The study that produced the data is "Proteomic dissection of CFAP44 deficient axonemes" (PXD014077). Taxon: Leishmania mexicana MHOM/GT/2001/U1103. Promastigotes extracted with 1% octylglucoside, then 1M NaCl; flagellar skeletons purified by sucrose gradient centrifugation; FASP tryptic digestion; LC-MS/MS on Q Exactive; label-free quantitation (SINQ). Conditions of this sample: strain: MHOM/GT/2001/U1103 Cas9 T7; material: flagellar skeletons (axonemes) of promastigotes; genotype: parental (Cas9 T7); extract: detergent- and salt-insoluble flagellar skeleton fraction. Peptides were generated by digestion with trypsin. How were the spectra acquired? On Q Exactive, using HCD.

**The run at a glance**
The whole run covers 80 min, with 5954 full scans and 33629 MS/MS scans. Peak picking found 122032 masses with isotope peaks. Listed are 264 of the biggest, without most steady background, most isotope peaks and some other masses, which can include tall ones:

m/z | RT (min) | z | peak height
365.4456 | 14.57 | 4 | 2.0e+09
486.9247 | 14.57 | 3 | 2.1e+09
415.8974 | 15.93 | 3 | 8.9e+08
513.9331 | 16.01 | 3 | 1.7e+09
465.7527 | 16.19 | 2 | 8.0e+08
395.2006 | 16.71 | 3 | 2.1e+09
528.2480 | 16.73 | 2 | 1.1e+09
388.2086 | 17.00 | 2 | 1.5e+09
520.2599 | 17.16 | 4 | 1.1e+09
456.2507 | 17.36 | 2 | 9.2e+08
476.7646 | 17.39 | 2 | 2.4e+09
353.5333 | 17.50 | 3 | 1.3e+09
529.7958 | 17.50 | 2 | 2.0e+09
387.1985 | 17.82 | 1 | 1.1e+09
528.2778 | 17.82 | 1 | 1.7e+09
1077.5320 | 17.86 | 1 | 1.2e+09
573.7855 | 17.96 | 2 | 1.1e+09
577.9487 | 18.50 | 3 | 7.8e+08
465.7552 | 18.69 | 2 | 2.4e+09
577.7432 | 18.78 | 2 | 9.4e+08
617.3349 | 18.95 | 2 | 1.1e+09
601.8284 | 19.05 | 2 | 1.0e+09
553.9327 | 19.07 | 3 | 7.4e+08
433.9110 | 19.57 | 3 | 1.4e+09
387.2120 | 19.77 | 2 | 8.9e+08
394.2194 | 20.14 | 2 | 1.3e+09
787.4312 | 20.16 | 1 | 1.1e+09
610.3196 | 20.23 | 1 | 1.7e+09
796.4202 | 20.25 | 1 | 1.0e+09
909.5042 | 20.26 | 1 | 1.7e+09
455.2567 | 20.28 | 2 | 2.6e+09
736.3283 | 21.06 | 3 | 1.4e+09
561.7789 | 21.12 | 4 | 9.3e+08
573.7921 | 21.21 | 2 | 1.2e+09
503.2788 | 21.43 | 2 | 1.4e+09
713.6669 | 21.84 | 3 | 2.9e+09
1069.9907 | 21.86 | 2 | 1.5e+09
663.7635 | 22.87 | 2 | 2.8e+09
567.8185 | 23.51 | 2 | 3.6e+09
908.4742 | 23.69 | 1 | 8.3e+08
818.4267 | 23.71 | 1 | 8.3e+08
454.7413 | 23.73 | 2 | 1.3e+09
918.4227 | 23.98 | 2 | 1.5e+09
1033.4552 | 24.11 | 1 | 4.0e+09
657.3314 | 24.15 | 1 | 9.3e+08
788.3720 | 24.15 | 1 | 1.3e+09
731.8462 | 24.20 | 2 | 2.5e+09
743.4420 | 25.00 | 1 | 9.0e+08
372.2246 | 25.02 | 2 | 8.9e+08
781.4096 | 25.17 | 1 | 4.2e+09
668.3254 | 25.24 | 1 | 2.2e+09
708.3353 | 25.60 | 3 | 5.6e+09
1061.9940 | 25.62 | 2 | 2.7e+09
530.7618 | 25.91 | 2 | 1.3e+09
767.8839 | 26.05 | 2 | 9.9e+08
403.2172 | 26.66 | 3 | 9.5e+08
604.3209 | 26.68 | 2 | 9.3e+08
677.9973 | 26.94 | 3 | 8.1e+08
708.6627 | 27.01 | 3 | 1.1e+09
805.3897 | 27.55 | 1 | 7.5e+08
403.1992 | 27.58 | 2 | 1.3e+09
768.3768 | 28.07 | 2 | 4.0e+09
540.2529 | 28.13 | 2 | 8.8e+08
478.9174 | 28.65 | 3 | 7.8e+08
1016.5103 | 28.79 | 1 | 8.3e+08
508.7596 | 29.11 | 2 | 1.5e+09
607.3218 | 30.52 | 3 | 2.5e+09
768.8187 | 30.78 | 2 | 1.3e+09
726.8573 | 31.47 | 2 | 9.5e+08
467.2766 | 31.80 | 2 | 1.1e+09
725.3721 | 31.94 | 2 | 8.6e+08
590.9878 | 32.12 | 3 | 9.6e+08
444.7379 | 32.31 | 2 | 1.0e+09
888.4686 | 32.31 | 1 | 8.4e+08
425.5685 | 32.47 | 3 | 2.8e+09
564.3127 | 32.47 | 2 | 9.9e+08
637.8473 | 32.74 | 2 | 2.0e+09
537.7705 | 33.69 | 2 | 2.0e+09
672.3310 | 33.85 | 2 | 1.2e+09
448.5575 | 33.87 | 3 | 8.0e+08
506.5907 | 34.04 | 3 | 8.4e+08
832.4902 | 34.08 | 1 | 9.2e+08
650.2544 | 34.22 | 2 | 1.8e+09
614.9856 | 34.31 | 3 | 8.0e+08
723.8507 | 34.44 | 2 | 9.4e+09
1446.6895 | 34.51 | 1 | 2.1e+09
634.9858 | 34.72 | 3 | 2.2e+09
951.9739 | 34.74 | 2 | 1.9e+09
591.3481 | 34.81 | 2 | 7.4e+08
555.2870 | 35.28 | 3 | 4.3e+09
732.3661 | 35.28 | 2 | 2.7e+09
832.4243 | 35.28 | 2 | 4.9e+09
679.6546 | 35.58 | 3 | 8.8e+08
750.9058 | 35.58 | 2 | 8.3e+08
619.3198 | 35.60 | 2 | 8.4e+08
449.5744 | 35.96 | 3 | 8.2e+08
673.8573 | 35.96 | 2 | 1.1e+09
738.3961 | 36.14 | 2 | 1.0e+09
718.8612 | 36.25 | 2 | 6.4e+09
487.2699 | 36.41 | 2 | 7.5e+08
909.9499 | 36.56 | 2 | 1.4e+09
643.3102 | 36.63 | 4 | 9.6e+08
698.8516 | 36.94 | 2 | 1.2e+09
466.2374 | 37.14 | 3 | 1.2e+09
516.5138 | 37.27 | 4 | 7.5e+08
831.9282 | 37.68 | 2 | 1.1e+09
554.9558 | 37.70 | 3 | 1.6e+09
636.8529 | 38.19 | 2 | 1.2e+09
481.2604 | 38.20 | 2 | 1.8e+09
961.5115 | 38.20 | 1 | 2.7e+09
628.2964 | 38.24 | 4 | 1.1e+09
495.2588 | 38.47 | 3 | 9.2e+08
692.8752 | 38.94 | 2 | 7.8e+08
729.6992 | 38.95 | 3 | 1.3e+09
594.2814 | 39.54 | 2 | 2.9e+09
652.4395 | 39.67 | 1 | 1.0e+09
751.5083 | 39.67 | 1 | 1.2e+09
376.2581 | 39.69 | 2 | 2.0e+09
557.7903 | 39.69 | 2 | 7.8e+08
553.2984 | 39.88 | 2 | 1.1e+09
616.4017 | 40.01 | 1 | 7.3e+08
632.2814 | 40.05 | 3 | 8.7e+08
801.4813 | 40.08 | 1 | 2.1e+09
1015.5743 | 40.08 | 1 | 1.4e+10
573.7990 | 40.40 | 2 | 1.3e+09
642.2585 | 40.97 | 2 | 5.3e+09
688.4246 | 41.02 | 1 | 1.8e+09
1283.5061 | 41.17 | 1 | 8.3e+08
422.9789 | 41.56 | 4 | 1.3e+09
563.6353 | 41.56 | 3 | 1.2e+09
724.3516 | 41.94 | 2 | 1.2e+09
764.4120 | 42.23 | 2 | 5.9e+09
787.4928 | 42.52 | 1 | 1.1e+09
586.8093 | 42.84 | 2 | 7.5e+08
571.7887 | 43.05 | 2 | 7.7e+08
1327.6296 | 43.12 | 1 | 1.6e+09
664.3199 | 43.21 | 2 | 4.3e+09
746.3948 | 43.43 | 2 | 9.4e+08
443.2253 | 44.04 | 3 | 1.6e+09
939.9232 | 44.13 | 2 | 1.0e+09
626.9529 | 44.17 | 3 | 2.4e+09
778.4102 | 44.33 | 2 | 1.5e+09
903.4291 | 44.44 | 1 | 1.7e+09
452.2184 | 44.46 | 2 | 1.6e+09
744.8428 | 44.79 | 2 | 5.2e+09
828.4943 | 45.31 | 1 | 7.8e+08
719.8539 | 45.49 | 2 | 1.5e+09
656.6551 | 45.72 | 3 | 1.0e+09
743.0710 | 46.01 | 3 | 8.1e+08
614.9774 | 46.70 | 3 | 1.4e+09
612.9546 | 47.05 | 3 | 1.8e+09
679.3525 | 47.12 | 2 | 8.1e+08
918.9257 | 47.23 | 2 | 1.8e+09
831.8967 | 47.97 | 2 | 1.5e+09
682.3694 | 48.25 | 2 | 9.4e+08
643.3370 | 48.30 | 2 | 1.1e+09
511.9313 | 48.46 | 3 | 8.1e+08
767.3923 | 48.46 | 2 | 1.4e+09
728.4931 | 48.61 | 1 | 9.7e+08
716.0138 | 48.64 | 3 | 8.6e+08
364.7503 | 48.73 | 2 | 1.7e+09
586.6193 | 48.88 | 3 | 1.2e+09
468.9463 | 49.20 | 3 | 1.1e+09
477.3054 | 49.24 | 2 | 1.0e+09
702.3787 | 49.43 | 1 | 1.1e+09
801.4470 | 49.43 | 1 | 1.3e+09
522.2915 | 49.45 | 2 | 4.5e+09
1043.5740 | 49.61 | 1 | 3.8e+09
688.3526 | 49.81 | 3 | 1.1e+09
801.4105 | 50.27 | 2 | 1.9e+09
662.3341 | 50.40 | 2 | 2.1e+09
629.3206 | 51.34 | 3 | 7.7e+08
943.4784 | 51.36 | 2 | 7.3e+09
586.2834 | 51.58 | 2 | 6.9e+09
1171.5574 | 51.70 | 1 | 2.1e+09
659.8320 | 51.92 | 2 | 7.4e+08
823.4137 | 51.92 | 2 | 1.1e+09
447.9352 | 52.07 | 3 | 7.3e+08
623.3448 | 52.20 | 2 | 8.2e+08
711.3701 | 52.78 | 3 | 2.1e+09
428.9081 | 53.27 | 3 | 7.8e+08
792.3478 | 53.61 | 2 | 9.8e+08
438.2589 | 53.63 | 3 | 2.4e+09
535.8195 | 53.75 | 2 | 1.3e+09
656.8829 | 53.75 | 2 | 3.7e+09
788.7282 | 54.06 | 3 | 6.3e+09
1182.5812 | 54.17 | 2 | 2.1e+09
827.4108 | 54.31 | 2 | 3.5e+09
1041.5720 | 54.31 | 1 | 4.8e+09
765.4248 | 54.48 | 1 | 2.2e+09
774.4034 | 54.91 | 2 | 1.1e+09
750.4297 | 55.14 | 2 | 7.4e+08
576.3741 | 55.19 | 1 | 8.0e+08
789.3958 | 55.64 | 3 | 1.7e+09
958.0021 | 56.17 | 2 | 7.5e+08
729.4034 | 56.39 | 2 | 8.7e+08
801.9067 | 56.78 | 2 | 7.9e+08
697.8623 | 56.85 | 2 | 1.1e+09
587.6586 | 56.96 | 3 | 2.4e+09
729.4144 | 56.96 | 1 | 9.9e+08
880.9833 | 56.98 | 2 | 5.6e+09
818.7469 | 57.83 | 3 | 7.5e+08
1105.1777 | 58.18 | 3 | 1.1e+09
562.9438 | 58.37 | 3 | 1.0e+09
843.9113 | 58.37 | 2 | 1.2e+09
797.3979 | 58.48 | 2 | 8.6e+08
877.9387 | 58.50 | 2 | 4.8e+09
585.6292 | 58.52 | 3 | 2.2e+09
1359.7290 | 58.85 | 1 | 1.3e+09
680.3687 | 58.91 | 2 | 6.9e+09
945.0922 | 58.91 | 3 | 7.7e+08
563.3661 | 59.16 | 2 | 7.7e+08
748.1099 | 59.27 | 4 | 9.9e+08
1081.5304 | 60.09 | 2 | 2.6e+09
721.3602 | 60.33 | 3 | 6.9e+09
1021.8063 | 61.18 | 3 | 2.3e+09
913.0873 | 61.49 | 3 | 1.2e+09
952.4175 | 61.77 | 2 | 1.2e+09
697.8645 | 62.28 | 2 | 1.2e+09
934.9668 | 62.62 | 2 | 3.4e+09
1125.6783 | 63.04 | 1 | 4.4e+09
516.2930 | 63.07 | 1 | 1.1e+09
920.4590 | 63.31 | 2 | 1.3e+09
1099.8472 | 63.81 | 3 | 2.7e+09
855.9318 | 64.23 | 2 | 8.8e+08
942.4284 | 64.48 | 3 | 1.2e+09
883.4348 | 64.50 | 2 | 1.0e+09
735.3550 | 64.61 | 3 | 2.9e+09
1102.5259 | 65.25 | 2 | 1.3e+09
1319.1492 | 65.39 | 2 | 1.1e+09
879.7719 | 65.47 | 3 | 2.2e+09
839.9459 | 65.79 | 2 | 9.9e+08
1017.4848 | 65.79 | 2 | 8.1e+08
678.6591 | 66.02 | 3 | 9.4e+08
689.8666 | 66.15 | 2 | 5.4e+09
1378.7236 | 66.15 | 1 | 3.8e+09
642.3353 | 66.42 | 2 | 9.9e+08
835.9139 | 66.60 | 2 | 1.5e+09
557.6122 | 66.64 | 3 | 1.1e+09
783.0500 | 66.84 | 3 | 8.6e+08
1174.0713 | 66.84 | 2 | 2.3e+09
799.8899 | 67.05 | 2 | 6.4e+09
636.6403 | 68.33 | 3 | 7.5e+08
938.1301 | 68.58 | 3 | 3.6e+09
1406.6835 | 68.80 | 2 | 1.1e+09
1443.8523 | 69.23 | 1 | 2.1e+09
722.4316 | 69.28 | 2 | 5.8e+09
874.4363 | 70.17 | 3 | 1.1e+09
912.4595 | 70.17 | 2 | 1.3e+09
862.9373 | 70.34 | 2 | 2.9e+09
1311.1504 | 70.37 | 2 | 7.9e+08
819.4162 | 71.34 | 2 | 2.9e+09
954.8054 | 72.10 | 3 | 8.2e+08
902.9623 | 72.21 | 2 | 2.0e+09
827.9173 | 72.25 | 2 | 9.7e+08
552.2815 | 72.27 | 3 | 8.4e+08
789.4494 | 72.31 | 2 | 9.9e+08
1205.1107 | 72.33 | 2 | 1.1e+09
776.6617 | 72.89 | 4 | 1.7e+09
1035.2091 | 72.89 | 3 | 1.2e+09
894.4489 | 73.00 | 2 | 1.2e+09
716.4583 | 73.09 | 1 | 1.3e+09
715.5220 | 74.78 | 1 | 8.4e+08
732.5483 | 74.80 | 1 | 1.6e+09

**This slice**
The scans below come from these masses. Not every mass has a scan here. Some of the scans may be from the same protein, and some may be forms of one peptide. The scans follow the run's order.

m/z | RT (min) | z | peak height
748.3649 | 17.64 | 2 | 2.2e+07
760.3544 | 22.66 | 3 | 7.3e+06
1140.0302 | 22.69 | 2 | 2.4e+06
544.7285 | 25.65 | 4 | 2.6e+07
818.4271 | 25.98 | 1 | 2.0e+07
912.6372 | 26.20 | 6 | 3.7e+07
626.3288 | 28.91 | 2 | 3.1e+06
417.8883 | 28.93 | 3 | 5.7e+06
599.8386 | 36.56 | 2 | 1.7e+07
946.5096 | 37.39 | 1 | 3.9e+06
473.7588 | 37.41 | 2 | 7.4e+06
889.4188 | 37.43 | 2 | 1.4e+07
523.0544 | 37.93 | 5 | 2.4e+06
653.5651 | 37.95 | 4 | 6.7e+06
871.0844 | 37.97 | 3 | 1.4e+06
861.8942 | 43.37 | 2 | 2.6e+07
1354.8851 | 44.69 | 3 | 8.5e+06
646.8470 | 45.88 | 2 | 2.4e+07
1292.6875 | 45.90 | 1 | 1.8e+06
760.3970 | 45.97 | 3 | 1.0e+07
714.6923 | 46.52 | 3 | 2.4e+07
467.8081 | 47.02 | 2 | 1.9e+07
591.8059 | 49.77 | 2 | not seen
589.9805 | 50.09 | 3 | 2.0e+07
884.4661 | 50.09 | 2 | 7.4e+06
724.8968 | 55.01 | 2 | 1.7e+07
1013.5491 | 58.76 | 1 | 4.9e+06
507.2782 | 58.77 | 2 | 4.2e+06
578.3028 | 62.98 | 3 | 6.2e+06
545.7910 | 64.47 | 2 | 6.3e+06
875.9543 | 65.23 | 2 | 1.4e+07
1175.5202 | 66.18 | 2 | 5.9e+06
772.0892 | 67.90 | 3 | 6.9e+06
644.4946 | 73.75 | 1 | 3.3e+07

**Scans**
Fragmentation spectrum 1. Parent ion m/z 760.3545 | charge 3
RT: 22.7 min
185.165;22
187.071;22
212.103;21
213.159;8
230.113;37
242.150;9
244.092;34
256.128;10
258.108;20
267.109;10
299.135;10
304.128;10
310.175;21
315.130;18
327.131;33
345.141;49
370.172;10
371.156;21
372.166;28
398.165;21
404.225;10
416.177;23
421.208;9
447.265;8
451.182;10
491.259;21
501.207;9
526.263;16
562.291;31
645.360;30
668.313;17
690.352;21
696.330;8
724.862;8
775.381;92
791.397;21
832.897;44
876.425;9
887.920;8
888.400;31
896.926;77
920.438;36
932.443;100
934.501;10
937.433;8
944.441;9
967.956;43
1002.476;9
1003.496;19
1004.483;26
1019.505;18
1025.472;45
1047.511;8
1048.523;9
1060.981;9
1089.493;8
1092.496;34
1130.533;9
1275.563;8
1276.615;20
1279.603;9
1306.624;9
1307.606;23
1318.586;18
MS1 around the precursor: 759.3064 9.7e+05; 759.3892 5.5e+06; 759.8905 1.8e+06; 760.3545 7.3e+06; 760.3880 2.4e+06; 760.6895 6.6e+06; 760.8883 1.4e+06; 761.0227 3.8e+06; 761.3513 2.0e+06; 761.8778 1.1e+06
Annotation:
187.071  internal AD
212.103  b3-H2O
230.113  b3
244.092  internal QD
258.108  internal ADA
315.130  internal AQD
327.131  b4-H2O
345.141  b4
398.165  b5-H2O
404.225  y4
416.177  b5
491.259  y5
562.291  y6
668.313  y13++
690.352  y7
724.862  y14++
775.381  y15++
791.397  y8
832.897  y16++
887.920  y17-H2O++
888.400  y17-NH3++
896.926  y17++
920.438  y9
932.443  y18++
944.441  b10
967.956  y19++
1025.472  y20++
1060.981  y21++
1089.493  y22++
1092.496  y11
1318.586  y13-NH3
Call: TGADAAQDTLSRGDETQASASAR [99%]

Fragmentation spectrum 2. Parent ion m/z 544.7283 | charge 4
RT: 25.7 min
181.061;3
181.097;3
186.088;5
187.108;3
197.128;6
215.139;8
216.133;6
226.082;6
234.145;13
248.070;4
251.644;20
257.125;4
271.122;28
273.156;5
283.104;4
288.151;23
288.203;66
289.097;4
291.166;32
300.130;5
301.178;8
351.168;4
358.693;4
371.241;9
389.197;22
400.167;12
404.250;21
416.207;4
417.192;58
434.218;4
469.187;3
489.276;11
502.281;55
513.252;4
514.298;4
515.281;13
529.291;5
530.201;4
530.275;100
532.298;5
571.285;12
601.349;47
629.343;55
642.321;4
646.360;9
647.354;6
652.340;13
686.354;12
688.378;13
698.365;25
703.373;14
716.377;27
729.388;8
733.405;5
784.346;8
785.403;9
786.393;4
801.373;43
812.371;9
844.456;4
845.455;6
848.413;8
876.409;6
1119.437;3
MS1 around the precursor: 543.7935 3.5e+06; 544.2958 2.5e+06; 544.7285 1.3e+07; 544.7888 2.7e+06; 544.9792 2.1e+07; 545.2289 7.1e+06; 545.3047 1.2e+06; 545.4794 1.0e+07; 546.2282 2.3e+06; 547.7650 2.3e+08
Annotation: none
Call: unknown

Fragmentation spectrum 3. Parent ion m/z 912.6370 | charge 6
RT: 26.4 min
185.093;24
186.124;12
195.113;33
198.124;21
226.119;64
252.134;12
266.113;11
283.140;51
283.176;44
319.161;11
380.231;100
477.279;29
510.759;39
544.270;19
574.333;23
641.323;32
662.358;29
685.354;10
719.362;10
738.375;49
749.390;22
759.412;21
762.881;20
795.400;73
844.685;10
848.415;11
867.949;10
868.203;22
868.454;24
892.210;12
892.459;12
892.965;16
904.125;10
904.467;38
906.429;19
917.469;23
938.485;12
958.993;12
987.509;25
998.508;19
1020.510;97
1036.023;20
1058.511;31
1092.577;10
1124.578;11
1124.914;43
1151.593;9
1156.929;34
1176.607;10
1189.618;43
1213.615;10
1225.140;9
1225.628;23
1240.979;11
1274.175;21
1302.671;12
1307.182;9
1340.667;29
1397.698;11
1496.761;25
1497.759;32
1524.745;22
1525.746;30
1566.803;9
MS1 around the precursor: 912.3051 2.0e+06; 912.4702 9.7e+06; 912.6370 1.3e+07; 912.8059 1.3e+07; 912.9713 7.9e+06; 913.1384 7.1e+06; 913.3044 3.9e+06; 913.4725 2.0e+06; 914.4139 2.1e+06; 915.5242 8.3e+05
Annotation: none
Call: unknown

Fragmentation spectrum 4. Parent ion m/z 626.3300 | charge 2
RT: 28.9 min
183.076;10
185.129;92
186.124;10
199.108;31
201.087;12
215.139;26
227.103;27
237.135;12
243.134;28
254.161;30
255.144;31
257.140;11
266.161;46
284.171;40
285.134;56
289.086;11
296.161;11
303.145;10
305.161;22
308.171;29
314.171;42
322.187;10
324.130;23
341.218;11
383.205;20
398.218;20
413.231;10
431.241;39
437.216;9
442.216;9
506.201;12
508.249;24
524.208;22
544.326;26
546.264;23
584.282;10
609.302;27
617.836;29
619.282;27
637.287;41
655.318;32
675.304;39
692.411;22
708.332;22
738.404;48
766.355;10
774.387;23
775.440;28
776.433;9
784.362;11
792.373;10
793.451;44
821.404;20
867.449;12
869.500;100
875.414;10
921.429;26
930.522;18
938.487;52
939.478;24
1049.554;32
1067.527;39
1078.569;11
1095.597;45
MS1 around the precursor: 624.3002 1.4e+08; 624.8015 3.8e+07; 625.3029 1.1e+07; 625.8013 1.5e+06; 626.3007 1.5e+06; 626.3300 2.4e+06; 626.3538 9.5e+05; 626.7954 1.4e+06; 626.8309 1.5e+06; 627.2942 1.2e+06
Annotation:
185.129  b2
266.161  y2-H2O
284.171  y2
296.161  b3-H2O
308.171  internal GHL
314.171  b3
324.130  internal EGH
398.218  internal HLF
413.231  y3-H2O
431.241  y3
437.216  internal EGHL
544.326  y4
708.332  b7
738.404  y6
867.449  y7
938.487  y8
1067.527  y9
Call: ALEAEGHLFHK [99%]
Probably co-isolated: RPEPVLTHFR [z=2] - b2 254.161, y2 322.187, b3 383.205, b6 692.411, y7 869.500, b8 930.522, y9 1095.597

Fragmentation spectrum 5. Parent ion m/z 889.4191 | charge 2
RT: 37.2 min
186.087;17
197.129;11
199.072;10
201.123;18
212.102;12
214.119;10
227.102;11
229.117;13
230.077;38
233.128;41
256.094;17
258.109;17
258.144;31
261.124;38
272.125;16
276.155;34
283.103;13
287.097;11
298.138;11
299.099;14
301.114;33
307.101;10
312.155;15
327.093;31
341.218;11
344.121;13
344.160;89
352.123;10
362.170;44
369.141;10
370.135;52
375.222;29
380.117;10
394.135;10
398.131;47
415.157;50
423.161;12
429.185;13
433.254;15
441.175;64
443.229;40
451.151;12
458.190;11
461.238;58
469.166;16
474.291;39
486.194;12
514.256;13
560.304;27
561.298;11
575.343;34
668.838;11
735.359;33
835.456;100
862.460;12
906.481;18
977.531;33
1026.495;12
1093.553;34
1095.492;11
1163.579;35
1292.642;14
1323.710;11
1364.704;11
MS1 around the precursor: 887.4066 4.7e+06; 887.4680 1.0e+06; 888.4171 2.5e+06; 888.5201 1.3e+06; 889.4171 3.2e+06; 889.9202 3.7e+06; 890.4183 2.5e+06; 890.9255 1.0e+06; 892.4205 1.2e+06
Annotation:
230.077  b3
258.109  internal ADA
258.144  y2-H2O
272.125  internal AAE
276.155  y2
287.097  internal GDN
301.114  internal DNA
327.093  b4-NH3
344.121  b4
344.160  internal PYT-H2O
362.170  internal PYT
375.222  y3
398.131  b5-NH3
415.157  b5
461.238  internal PYTV
469.166  b6-NH3
474.291  y4
486.194  b6
560.304  internal PYTVV
575.343  y5
835.456  y7
977.531  y9
1292.642  y12
Call: GGDNAAEADAAPYTVVEK [99%]

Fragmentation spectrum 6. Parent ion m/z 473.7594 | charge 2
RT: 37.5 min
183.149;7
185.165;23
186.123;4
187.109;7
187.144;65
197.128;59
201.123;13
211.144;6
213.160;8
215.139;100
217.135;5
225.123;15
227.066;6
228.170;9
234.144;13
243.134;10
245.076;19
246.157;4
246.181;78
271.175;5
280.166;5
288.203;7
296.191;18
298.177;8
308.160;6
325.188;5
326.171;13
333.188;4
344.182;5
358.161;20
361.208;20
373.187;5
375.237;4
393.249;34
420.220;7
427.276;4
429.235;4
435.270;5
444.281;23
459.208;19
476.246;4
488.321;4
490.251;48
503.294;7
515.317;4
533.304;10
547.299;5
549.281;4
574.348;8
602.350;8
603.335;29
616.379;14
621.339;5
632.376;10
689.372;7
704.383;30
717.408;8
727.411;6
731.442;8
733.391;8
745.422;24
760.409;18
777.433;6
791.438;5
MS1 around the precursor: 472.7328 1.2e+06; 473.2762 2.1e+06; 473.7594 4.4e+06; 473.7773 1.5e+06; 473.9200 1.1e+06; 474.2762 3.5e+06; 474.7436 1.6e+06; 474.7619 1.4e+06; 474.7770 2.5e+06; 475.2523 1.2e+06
Annotation:
215.139  a2
225.123  b2-H2O
228.170  y2-H2O
243.134  b2
246.181  y2
326.171  b3-H2O
344.182  b3
358.161  internal IED
361.208  y3
459.208  internal TIED
490.251  y4
603.335  y5
704.383  y6
Call: ELTIEDVK [99%]
Probably co-isolated: TVEGALSLR [z=2] - b2 201.123, y2 288.203, y3 375.237, y4 488.321, y6 616.379, y7 745.422

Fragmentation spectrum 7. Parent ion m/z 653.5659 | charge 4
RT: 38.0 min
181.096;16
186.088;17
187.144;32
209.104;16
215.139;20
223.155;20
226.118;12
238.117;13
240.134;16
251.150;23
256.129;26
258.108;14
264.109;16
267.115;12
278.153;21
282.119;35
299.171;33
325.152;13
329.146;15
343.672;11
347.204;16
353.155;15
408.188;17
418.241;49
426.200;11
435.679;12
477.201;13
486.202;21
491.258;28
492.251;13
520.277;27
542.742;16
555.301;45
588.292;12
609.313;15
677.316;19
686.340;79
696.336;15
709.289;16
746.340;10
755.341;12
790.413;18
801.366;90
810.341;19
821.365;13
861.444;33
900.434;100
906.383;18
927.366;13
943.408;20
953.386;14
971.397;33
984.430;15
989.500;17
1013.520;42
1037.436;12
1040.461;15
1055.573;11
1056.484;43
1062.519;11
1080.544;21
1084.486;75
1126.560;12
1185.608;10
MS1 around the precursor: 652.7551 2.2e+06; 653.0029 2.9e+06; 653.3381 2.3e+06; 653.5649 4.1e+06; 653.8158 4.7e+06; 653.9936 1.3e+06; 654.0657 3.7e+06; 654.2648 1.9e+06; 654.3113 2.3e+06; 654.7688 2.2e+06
Annotation:
187.144  internal TI-CO
209.104  internal HA
215.139  internal TI
238.117  internal PAS-H2O
256.129  internal PAS
264.109  b3-H2O
278.153  y5++
282.119  b3
343.672  y6++
347.204  y3
353.155  b4
418.241  y4
435.679  b8++
477.201  b9-H2O++
486.202  b9++
542.742  b10++
555.301  y5
686.340  y6
755.341  b15-H2O++
801.366  y7
900.434  y8
943.408  a9
953.386  b9-H2O
971.397  b9
1013.520  y9
1056.484  a10
1084.486  b10
1185.608  y11
Call: SGHAMDRDTIPASSTAIVDMHATAR [99%]

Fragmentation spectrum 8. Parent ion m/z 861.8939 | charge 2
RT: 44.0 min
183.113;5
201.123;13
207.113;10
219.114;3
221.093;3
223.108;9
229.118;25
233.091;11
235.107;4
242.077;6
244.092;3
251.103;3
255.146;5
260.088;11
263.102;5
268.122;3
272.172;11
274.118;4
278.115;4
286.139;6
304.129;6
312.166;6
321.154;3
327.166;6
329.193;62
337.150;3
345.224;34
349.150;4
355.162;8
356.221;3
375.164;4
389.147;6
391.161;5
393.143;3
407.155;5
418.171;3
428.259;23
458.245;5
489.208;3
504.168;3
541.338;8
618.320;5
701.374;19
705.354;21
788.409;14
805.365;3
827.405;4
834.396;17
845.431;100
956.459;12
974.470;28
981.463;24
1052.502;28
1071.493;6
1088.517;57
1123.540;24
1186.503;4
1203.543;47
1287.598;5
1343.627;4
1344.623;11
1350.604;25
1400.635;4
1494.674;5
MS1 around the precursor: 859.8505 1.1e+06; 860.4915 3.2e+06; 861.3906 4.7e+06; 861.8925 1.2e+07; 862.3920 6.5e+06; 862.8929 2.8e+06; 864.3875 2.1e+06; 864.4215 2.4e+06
Annotation:
201.123  a2
207.113  internal SF-CO
229.118  b2
235.107  internal SF
242.077  internal DGS-H2O
244.092  internal NE
255.146  y2-NH3
260.088  internal DGS
263.102  internal FD
272.172  y2
286.139  b3
312.166  y3-NH3
329.193  y3
355.162  b4-H2O
407.155  internal DGSF
428.259  y4
541.338  y5
701.374  y6
788.409  y7
827.405  y8-H2O
845.431  y8
956.459  y9-H2O
974.470  y9
1071.493  y10-NH3
1088.517  y10
1186.503  y11-NH3
1203.543  y11
1350.604  y12
1494.674  y14
Call: LDGSFDNEGSC[Carbamidomethyl]LVGPR [99%]
Probably co-isolated: YSAGGYAAFESTGDAVR [z=2] - b2 251.103, y3 345.224, y6 618.320, y7 705.354, y8 834.396, y9 981.463, y10 1052.502, y11 1123.540, y13 1343.627, y14 1400.635

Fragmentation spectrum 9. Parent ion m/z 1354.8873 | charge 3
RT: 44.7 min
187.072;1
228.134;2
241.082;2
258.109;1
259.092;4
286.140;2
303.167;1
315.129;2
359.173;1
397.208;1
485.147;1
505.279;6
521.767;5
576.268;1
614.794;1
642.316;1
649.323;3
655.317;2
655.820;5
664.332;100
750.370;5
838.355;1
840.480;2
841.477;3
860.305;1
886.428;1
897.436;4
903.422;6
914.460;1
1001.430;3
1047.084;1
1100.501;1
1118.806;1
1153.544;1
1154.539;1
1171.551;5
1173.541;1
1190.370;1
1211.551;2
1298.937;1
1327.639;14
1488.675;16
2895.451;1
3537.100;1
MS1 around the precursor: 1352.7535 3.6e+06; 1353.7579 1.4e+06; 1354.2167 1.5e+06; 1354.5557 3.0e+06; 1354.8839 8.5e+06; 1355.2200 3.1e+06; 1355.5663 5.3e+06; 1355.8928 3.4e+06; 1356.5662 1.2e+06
Annotation: none
Call: no reliable match

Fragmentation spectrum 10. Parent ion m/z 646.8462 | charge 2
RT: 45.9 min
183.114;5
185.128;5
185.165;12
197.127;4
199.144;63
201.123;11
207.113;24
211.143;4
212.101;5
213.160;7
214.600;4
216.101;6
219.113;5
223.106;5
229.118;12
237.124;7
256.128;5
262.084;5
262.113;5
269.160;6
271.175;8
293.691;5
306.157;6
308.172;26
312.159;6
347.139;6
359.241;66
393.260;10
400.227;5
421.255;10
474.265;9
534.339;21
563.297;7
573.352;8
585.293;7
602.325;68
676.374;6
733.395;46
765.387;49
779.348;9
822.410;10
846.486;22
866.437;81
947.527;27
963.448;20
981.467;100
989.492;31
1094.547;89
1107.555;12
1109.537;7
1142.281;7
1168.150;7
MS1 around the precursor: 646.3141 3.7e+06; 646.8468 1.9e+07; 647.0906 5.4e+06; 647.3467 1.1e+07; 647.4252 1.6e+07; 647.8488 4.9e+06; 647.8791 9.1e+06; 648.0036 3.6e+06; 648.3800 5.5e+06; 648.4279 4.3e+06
Annotation:
185.128  internal AL
185.165  internal VI-CO
199.144  b2
201.123  internal ID-CO
213.160  internal VI
229.118  internal ID
271.175  y2-NH3
359.241  y3
474.265  y4
585.293  y6-NH3
602.325  y6
765.387  y7
866.437  y8
963.448  y9-H2O
981.467  y9
1094.547  y10
Call: VVIDTYGADALR [99%]

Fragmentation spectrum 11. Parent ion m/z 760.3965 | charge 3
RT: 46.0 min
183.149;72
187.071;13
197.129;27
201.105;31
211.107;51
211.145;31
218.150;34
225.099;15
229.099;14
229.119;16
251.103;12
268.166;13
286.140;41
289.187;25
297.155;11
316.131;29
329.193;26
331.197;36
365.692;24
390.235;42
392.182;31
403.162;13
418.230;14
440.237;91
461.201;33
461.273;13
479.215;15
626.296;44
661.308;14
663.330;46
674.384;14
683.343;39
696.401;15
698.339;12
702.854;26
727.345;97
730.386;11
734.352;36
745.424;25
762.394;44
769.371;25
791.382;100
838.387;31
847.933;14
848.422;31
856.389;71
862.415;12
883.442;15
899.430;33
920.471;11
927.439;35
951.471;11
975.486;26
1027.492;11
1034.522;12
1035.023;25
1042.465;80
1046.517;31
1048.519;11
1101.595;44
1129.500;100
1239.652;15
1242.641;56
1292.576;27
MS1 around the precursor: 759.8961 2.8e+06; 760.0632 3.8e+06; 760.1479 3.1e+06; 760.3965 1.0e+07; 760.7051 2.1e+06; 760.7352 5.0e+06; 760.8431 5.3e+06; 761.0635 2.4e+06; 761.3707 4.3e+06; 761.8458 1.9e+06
Annotation:
183.149  a2
211.145  b2
218.150  y2
289.187  y3
390.235  y4
461.273  y5
674.384  y8
745.424  y9
920.471  y19++
1034.522  y21++
1035.023  y21++ M+1
1101.595  y13
Call: LPPMSIYTHHGEAVAAAAATAAK via the M+1 peak [90%]

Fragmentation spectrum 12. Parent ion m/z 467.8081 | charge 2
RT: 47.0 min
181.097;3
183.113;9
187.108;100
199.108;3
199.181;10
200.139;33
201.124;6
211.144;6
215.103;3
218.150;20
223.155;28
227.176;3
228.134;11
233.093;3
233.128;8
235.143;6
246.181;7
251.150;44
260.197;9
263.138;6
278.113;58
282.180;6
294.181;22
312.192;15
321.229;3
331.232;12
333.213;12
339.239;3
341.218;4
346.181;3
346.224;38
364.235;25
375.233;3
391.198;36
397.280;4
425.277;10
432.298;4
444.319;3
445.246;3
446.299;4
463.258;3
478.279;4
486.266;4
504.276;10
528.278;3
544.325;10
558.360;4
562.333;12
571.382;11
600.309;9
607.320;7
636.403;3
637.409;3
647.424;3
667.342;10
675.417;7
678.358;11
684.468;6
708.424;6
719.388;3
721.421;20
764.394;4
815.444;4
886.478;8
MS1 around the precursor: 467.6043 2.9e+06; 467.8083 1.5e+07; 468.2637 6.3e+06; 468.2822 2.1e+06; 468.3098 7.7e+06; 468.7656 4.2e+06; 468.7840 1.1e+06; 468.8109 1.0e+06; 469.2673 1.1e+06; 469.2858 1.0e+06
Annotation:
223.155  a2
251.150  b2
260.197  y2
294.181  internal LPT-H2O
312.192  internal LPT
346.224  b3-H2O
364.235  b3
425.277  internal LLPT
544.325  b5-H2O
562.333  b5
571.382  y5
647.424  a6
675.417  b6
684.468  y6
Call: HLLPTLLK [98%]
Probably co-isolated: NLYVISVK [z=2] - b2 228.134, y2 246.181, y3 333.213, b3 391.198, y4 446.299, y6 708.424

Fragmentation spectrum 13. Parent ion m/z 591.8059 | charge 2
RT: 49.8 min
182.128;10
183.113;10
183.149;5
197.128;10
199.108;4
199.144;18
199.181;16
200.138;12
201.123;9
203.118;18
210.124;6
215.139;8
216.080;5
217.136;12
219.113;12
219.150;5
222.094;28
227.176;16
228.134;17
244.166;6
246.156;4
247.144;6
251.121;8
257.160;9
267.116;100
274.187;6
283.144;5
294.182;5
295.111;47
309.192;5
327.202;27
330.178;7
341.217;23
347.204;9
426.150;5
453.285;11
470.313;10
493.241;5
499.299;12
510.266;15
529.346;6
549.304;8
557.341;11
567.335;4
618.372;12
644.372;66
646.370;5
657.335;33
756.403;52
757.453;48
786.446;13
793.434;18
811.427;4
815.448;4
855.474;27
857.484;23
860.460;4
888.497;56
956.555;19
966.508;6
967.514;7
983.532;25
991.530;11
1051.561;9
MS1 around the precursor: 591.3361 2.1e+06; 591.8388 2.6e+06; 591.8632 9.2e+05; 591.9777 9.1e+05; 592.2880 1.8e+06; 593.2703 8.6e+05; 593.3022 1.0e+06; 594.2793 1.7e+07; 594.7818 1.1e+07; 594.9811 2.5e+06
Annotation:
257.160  y2-NH3
267.116  a2
274.187  y2
295.111  b2
426.150  b3
453.285  y4-NH3
470.313  y4
557.341  y5
644.372  y6
757.453  y7
888.497  y8
1051.561  y9
Call: MYMISSPVVR [99%]

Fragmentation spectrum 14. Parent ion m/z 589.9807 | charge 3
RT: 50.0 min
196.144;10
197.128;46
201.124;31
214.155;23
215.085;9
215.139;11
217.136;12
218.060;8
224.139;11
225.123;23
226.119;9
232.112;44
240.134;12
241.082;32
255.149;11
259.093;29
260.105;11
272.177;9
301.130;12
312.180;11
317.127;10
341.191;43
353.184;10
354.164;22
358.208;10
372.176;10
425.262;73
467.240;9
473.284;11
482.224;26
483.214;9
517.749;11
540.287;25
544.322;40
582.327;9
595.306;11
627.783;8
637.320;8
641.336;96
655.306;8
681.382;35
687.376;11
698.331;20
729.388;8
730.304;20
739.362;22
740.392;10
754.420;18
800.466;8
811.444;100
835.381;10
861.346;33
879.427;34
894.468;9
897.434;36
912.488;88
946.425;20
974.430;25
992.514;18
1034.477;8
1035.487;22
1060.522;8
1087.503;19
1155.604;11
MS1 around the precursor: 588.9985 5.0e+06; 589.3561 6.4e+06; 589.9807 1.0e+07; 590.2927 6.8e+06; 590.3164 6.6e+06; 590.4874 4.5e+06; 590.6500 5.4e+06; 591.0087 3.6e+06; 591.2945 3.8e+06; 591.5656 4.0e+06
Annotation:
197.128  internal IT-H2O
201.124  internal LS
214.155  a2
215.139  internal IT
224.139  b2-H2O
225.123  b2-NH3
241.082  internal EE-H2O
259.093  internal EE
312.180  y2
353.184  b3-H2O
354.164  b3-NH3
372.176  internal LEE
425.262  y3
482.224  b4-H2O
483.214  b4-NH3
540.287  y4
595.306  b5-H2O
641.336  y5
739.362  b7-H2O
754.420  y6
811.444  y7
894.468  y8-H2O
912.488  y8
1155.604  y11
Call: QLEELSGVTGITDIHR [99%]

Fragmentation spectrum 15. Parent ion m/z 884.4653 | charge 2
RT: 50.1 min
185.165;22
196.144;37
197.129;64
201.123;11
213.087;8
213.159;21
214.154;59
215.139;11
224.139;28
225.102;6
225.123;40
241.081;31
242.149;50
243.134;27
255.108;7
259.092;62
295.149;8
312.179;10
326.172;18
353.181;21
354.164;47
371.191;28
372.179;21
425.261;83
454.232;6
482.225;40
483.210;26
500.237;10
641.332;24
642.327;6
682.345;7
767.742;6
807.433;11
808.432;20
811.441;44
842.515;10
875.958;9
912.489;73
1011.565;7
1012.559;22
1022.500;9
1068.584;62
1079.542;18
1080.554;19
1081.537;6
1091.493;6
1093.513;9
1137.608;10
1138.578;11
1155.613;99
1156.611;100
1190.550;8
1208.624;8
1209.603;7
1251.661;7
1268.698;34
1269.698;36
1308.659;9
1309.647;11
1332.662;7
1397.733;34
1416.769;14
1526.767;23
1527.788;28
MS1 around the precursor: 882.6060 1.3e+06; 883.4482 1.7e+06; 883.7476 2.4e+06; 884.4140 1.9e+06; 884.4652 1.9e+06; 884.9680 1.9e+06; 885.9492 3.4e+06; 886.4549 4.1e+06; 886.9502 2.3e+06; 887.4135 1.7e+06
The same neutral mass as scan 14, at another charge and at about the same time. The peaks in common include that scan's y2, y3, y5, y7, y8 and y11.
Annotation:
197.129  internal IT-H2O
201.123  internal LS
214.154  a2
215.139  internal IT
224.139  b2-H2O
225.123  b2-NH3
241.081  internal EE-H2O
242.149  b2
243.134  internal LE
259.092  internal EE
295.149  y2-NH3
312.179  y2
353.181  b3-H2O
354.164  b3-NH3
371.191  b3
372.179  internal LEE
425.261  y3
482.225  b4-H2O
483.210  b4-NH3
500.237  b4
641.332  y5
682.345  b6-H2O
811.441  y7
875.958  parent-NH3++
912.489  y8
1011.565  y9
1068.584  y10
1137.608  y11-H2O
1138.578  y11-NH3
1155.613  y11
1156.611  y11 M+1
1251.661  y12-NH3
1268.698  y12
1269.698  y12 M+1
1397.733  y13
1526.767  y14
Call: QLEELSGVTGITDIHR [99%]

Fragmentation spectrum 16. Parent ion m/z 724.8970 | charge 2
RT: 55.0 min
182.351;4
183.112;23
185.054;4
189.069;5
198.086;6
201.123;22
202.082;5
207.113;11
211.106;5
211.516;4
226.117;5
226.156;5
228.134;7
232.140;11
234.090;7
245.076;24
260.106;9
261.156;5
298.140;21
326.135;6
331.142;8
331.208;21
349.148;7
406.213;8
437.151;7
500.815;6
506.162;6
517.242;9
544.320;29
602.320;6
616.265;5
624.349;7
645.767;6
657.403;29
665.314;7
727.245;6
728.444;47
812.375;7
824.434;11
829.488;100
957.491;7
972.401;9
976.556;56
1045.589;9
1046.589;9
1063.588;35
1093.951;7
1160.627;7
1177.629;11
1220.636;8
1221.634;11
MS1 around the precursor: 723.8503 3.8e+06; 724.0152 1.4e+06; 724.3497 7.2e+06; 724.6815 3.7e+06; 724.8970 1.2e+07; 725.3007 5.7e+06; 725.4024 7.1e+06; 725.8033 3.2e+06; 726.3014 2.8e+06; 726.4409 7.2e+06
Annotation:
228.134  internal LN
232.140  y2
331.208  y3
544.320  y5
657.403  y6
728.444  y7
829.488  y8
976.556  y9
1063.588  y10
1177.629  y11
Call: LGTNSFTALNVVGR [99%]
Probably co-isolated: NSFEC[Carbamidomethyl]FMQC[Carbamidomethyl]VK [z=2] - b2 202.082, b3 349.148, y3 406.213, y5 665.314, y6 812.375

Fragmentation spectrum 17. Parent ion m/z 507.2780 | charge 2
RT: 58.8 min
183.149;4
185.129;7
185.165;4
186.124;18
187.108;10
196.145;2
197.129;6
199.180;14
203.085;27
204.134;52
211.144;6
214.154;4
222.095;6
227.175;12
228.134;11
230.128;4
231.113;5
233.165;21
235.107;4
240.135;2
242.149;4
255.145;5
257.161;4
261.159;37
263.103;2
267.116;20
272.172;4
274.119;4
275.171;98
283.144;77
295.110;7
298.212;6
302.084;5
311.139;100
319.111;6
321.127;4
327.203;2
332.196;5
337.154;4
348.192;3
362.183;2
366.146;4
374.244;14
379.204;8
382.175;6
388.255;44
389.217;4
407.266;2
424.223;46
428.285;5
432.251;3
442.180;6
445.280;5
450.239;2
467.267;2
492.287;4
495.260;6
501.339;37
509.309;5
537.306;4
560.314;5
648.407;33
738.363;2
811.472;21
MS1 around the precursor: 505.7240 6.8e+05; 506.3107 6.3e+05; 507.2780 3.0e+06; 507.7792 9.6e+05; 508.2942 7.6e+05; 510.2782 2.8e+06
Annotation:
186.124  y2-H2O
187.108  y2-NH3
203.085  b2
204.134  y2
242.149  internal IAG
257.161  y3-H2O
275.171  y3
298.212  internal LIA
366.146  b3
374.244  internal FLI
388.255  y4
424.223  internal YFL
442.180  internal MYF
445.280  internal FLIA
501.339  y5
537.306  internal YFLI
648.407  y6
811.472  y7
Call: AMYFLIAGK [99%]

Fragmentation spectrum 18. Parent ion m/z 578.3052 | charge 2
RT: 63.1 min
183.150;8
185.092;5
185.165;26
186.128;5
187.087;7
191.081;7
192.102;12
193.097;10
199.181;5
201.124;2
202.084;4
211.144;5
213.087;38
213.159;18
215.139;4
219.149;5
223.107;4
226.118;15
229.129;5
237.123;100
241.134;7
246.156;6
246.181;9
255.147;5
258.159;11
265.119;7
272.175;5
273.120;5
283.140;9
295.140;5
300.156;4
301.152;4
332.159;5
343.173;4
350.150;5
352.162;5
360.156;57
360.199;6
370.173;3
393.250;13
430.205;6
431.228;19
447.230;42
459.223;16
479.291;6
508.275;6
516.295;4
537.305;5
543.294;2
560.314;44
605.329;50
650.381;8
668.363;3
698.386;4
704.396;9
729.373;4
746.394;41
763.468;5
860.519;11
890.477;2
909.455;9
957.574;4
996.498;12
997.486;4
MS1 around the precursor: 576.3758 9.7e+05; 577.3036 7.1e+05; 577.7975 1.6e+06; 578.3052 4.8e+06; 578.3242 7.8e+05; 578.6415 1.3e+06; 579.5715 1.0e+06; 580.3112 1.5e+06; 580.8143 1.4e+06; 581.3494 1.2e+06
Annotation:
237.123  a2
246.181  y2
265.119  b2
360.156  internal PDF
393.250  y3
459.223  internal VPDF
508.275  y4
605.329  y5
704.396  y6
890.477  y7
Call: TYWVPDFVK via the M+1 peak [90%]

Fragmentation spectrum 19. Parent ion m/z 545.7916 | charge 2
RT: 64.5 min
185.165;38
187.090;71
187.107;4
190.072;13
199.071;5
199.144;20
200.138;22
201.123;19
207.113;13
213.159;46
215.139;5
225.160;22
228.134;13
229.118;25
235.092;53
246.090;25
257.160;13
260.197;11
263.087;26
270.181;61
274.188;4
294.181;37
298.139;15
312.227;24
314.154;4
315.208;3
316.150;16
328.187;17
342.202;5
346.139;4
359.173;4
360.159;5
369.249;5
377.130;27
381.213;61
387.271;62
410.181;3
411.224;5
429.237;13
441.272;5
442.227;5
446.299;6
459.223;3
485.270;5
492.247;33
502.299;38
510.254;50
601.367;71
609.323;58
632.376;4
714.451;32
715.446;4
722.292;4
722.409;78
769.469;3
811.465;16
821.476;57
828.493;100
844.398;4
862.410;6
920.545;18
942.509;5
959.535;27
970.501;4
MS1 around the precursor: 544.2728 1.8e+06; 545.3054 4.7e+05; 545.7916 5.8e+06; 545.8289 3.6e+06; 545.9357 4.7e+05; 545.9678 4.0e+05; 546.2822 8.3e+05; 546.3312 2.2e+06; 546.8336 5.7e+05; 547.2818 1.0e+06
Annotation:
235.092  a2
257.160  y2-NH3
263.087  b2
274.188  y2
328.187  internal IVD
359.173  internal MNI
377.130  b3
387.271  y3
441.272  internal IVDL
442.227  internal NIVD
485.270  y4-NH3
502.299  y4
601.367  y5
714.451  y6
811.465  y7-NH3
828.493  y7
942.509  y8-NH3
959.535  y8
Call: MMNIVDLVR [99%]
Probably co-isolated: GLVVLVESFK [z=2] - b3 270.181, y2 294.181, b4 369.249, y3 381.213, y4 510.254, y5 609.323, y6 722.409, y7 821.476, y8 920.545

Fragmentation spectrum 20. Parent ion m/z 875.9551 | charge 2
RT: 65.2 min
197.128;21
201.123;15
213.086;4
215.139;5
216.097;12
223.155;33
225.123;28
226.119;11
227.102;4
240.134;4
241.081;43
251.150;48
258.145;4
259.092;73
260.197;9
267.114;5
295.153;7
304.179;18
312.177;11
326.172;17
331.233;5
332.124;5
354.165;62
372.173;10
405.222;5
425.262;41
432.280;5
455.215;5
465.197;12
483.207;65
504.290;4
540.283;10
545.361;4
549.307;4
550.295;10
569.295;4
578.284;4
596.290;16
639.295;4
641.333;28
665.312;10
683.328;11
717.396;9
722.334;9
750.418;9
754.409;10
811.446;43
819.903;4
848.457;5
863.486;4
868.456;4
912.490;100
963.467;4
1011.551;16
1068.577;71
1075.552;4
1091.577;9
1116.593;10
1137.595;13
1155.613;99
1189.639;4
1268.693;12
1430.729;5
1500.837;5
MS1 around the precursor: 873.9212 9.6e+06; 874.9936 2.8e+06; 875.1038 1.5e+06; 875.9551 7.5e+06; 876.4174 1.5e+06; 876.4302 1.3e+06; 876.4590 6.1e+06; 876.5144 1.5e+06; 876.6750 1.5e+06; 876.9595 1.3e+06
Compared with scan 15, the neutral mass is about 17.02 Da lighter. The peaks in common include that scan's y3, y5, y7, y8, y9, y10, y11 and y12. Moved by the same mass: scan 15's b2 to 225.123, b3 to 354.165, b4 to 483.207.
Annotation:
197.128  a2
201.123  internal LS
215.139  internal IT
223.155  internal IH-CO
225.123  b2
240.134  internal LSG-H2O
241.081  internal EE-H2O
251.150  internal IH
258.145  internal LSG
259.092  internal EE
295.153  y2-NH3
312.177  y2
326.172  a3
354.165  b3
372.173  internal LEE
425.262  y3
455.215  a4
465.197  b4-H2O
483.207  b4
540.283  y4
569.295  y11-H2O++
578.284  b5-H2O
596.290  b5
641.333  y5
665.312  b6-H2O
683.328  b6
722.334  b7-H2O
754.409  y6
811.446  y7
912.490  y8
1011.551  y9
1068.577  y10
1137.595  y11-H2O
1155.613  y11
1268.693  y12
Call: [Gln->pyro-Glu]-QLEELSGVTGITDIHR [99%]

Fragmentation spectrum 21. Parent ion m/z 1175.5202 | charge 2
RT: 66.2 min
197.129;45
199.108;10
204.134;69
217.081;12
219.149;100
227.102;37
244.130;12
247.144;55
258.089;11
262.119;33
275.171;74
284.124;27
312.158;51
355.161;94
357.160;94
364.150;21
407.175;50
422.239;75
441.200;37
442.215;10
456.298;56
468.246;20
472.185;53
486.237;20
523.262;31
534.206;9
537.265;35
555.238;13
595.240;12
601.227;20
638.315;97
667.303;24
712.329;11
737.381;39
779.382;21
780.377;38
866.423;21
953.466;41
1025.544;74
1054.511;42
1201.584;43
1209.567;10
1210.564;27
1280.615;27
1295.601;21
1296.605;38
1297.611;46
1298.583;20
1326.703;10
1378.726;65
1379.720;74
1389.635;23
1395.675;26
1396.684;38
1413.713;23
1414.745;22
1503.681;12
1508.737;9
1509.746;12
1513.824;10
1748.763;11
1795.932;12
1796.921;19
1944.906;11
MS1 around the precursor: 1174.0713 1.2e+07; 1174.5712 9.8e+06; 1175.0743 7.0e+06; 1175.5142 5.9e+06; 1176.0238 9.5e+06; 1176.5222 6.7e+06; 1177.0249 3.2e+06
Annotation:
204.134  y2
219.149  a2
247.144  b2
275.171  y3
312.158  internal PVD
357.160  internal VC[Carbamidomethyl]P
364.150  internal TDF
407.175  b3
422.239  y4
441.200  internal PVDE
472.185  internal C[Carbamidomethyl]PVD
537.265  y5
555.238  internal PVDEN
638.315  y6
737.381  y7
866.423  y8
953.466  y9
1054.511  y10
1201.584  y11
1389.635  y13
1503.681  y14
Call: FVC[Carbamidomethyl]PVDENGMFTSEVTDFAGK [99%]

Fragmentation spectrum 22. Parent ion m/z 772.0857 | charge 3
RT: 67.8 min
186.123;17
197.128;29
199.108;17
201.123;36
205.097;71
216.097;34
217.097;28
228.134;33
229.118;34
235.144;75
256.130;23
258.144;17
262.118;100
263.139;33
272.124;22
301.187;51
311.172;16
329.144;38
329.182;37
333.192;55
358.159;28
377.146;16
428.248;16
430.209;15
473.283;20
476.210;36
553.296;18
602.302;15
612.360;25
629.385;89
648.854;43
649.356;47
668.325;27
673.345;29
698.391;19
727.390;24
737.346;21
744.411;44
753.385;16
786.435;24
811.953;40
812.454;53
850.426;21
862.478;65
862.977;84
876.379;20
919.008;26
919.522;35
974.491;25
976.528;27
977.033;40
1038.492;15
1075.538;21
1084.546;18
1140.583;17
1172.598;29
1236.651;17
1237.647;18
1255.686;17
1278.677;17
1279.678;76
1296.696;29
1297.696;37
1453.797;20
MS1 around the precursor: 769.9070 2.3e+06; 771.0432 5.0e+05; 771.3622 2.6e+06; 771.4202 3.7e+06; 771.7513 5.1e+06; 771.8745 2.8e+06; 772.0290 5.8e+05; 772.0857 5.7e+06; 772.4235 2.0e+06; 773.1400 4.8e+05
Annotation:
205.097  b2
216.097  internal TGG
228.134  internal GGI
262.118  b3
272.124  internal GVD
329.144  internal GGVD
329.182  internal ITGG
476.210  b5
553.296  internal PVLQD
612.360  y5-NH3
629.385  y5
648.854  y11++
649.356  y11++ M+1
668.325  internal PVLQDD
698.391  y12++
727.390  y6-NH3
744.411  y6
811.953  y15++
812.454  y15++ M+1
862.478  y16++
862.977  y16++ M+1
919.008  y17++
976.528  y18++
977.033  y18++ M+1
1278.677  y11-H2O
1279.678  y11-NH3
1296.696  y11
1297.696  y11 M+1
1453.797  b15
Call: FGGVDITGGIVPVLQDDGLRQR via the M+2 peak [99%]

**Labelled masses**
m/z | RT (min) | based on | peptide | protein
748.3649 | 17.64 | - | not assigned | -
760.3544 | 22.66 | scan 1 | TGADAAQDTLSRGDETQASASAR | Cyclic nucleotide-binding domain-containing protein (E9AZ52)
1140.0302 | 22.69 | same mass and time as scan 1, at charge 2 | TGADAAQDTLSRGDETQASASAR | Cyclic nucleotide-binding domain-containing protein (E9AZ52)
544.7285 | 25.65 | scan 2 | not assigned | -
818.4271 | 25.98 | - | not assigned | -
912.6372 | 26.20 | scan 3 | not assigned | -
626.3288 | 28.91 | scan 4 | ALEAEGHLFHK | isoleucine--tRNA ligase (E9ATZ6)
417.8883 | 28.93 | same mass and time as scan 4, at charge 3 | ALEAEGHLFHK | isoleucine--tRNA ligase (E9ATZ6)
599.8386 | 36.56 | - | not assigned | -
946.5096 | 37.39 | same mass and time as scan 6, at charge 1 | ELTIEDVK | isoleucine--tRNA ligase (E9ATZ6)
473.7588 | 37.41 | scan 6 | ELTIEDVK | isoleucine--tRNA ligase (E9ATZ6)
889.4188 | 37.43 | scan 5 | GGDNAAEADAAPYTVVEK | isoleucine--tRNA ligase (E9ATZ6)
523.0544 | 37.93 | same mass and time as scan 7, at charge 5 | SGHAMDRDTIPASSTAIVDMHATAR | Cyclic nucleotide-binding domain-containing protein (E9AZ52)
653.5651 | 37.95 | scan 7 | SGHAMDRDTIPASSTAIVDMHATAR | Cyclic nucleotide-binding domain-containing protein (E9AZ52)
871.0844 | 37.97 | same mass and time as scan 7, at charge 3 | SGHAMDRDTIPASSTAIVDMHATAR | Cyclic nucleotide-binding domain-containing protein (E9AZ52)
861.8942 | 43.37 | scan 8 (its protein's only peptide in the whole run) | LDGSFDNEGSC[Carbamidomethyl]LVGPR | SURF1-like protein (E9AP45) (rests on one peptide)
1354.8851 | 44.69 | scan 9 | not assigned | -
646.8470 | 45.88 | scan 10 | VVIDTYGADALR | isoleucine--tRNA ligase (E9ATZ6)
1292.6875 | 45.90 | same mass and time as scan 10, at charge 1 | VVIDTYGADALR | isoleucine--tRNA ligase (E9ATZ6)
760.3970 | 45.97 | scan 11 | LPPMSIYTHHGEAVAAAAATAAK via the M+1 peak | Cyclic nucleotide-binding domain-containing protein (E9AZ52)
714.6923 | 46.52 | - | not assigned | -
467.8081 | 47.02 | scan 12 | HLLPTLLK | Cyclic nucleotide-binding domain-containing protein (E9AZ52)
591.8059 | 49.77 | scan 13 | MYMISSPVVR | isoleucine--tRNA ligase (E9ATZ6)
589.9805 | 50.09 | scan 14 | QLEELSGVTGITDIHR | isoleucine--tRNA ligase (E9ATZ6)
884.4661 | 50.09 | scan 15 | QLEELSGVTGITDIHR | isoleucine--tRNA ligase (E9ATZ6)
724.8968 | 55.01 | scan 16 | LGTNSFTALNVVGR | Cyclic nucleotide-binding domain-containing protein (E9AZ52)
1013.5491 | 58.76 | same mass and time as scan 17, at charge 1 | AMYFLIAGK | Cyclic nucleotide-binding domain-containing protein (E9AZ52)
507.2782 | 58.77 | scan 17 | AMYFLIAGK | Cyclic nucleotide-binding domain-containing protein (E9AZ52)
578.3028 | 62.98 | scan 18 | TYWVPDFVK via the M+1 peak | isoleucine--tRNA ligase (E9ATZ6)
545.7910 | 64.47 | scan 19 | MMNIVDLVR | isoleucine--tRNA ligase (E9ATZ6)
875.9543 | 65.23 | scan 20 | [Gln->pyro-Glu]-QLEELSGVTGITDIHR | isoleucine--tRNA ligase (E9ATZ6)
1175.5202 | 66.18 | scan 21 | FVC[Carbamidomethyl]PVDENGMFTSEVTDFAGK | isoleucine--tRNA ligase (E9ATZ6)
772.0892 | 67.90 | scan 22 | FGGVDITGGIVPVLQDDGLRQR via the M+2 peak | Cyclic nucleotide-binding domain-containing protein (E9AZ52)
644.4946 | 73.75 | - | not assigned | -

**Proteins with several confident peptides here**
- Scans 1, 7, 11, 12, 16, 17 and 22: 7 peptides of Cyclic nucleotide-binding domain-containing protein (LMXM_27_1480, E9AZ52). These scans cover residues 150-171, 281-288, 377-385, 576-589, 763-787, 974-996 and 1093-1115 of its 1337 residues.
- Scans 4, 5, 6, 10, 13, 14, 15, 18, 19, 20 and 21: 9 peptides of isoleucine--tRNA ligase (LMXM_36_5620, E9ATZ6). These scans cover residues 299-316, 386-406, 418-428, 471-479, 524-539, 653-674, 856-864 and 968-975 of its 1099 residues.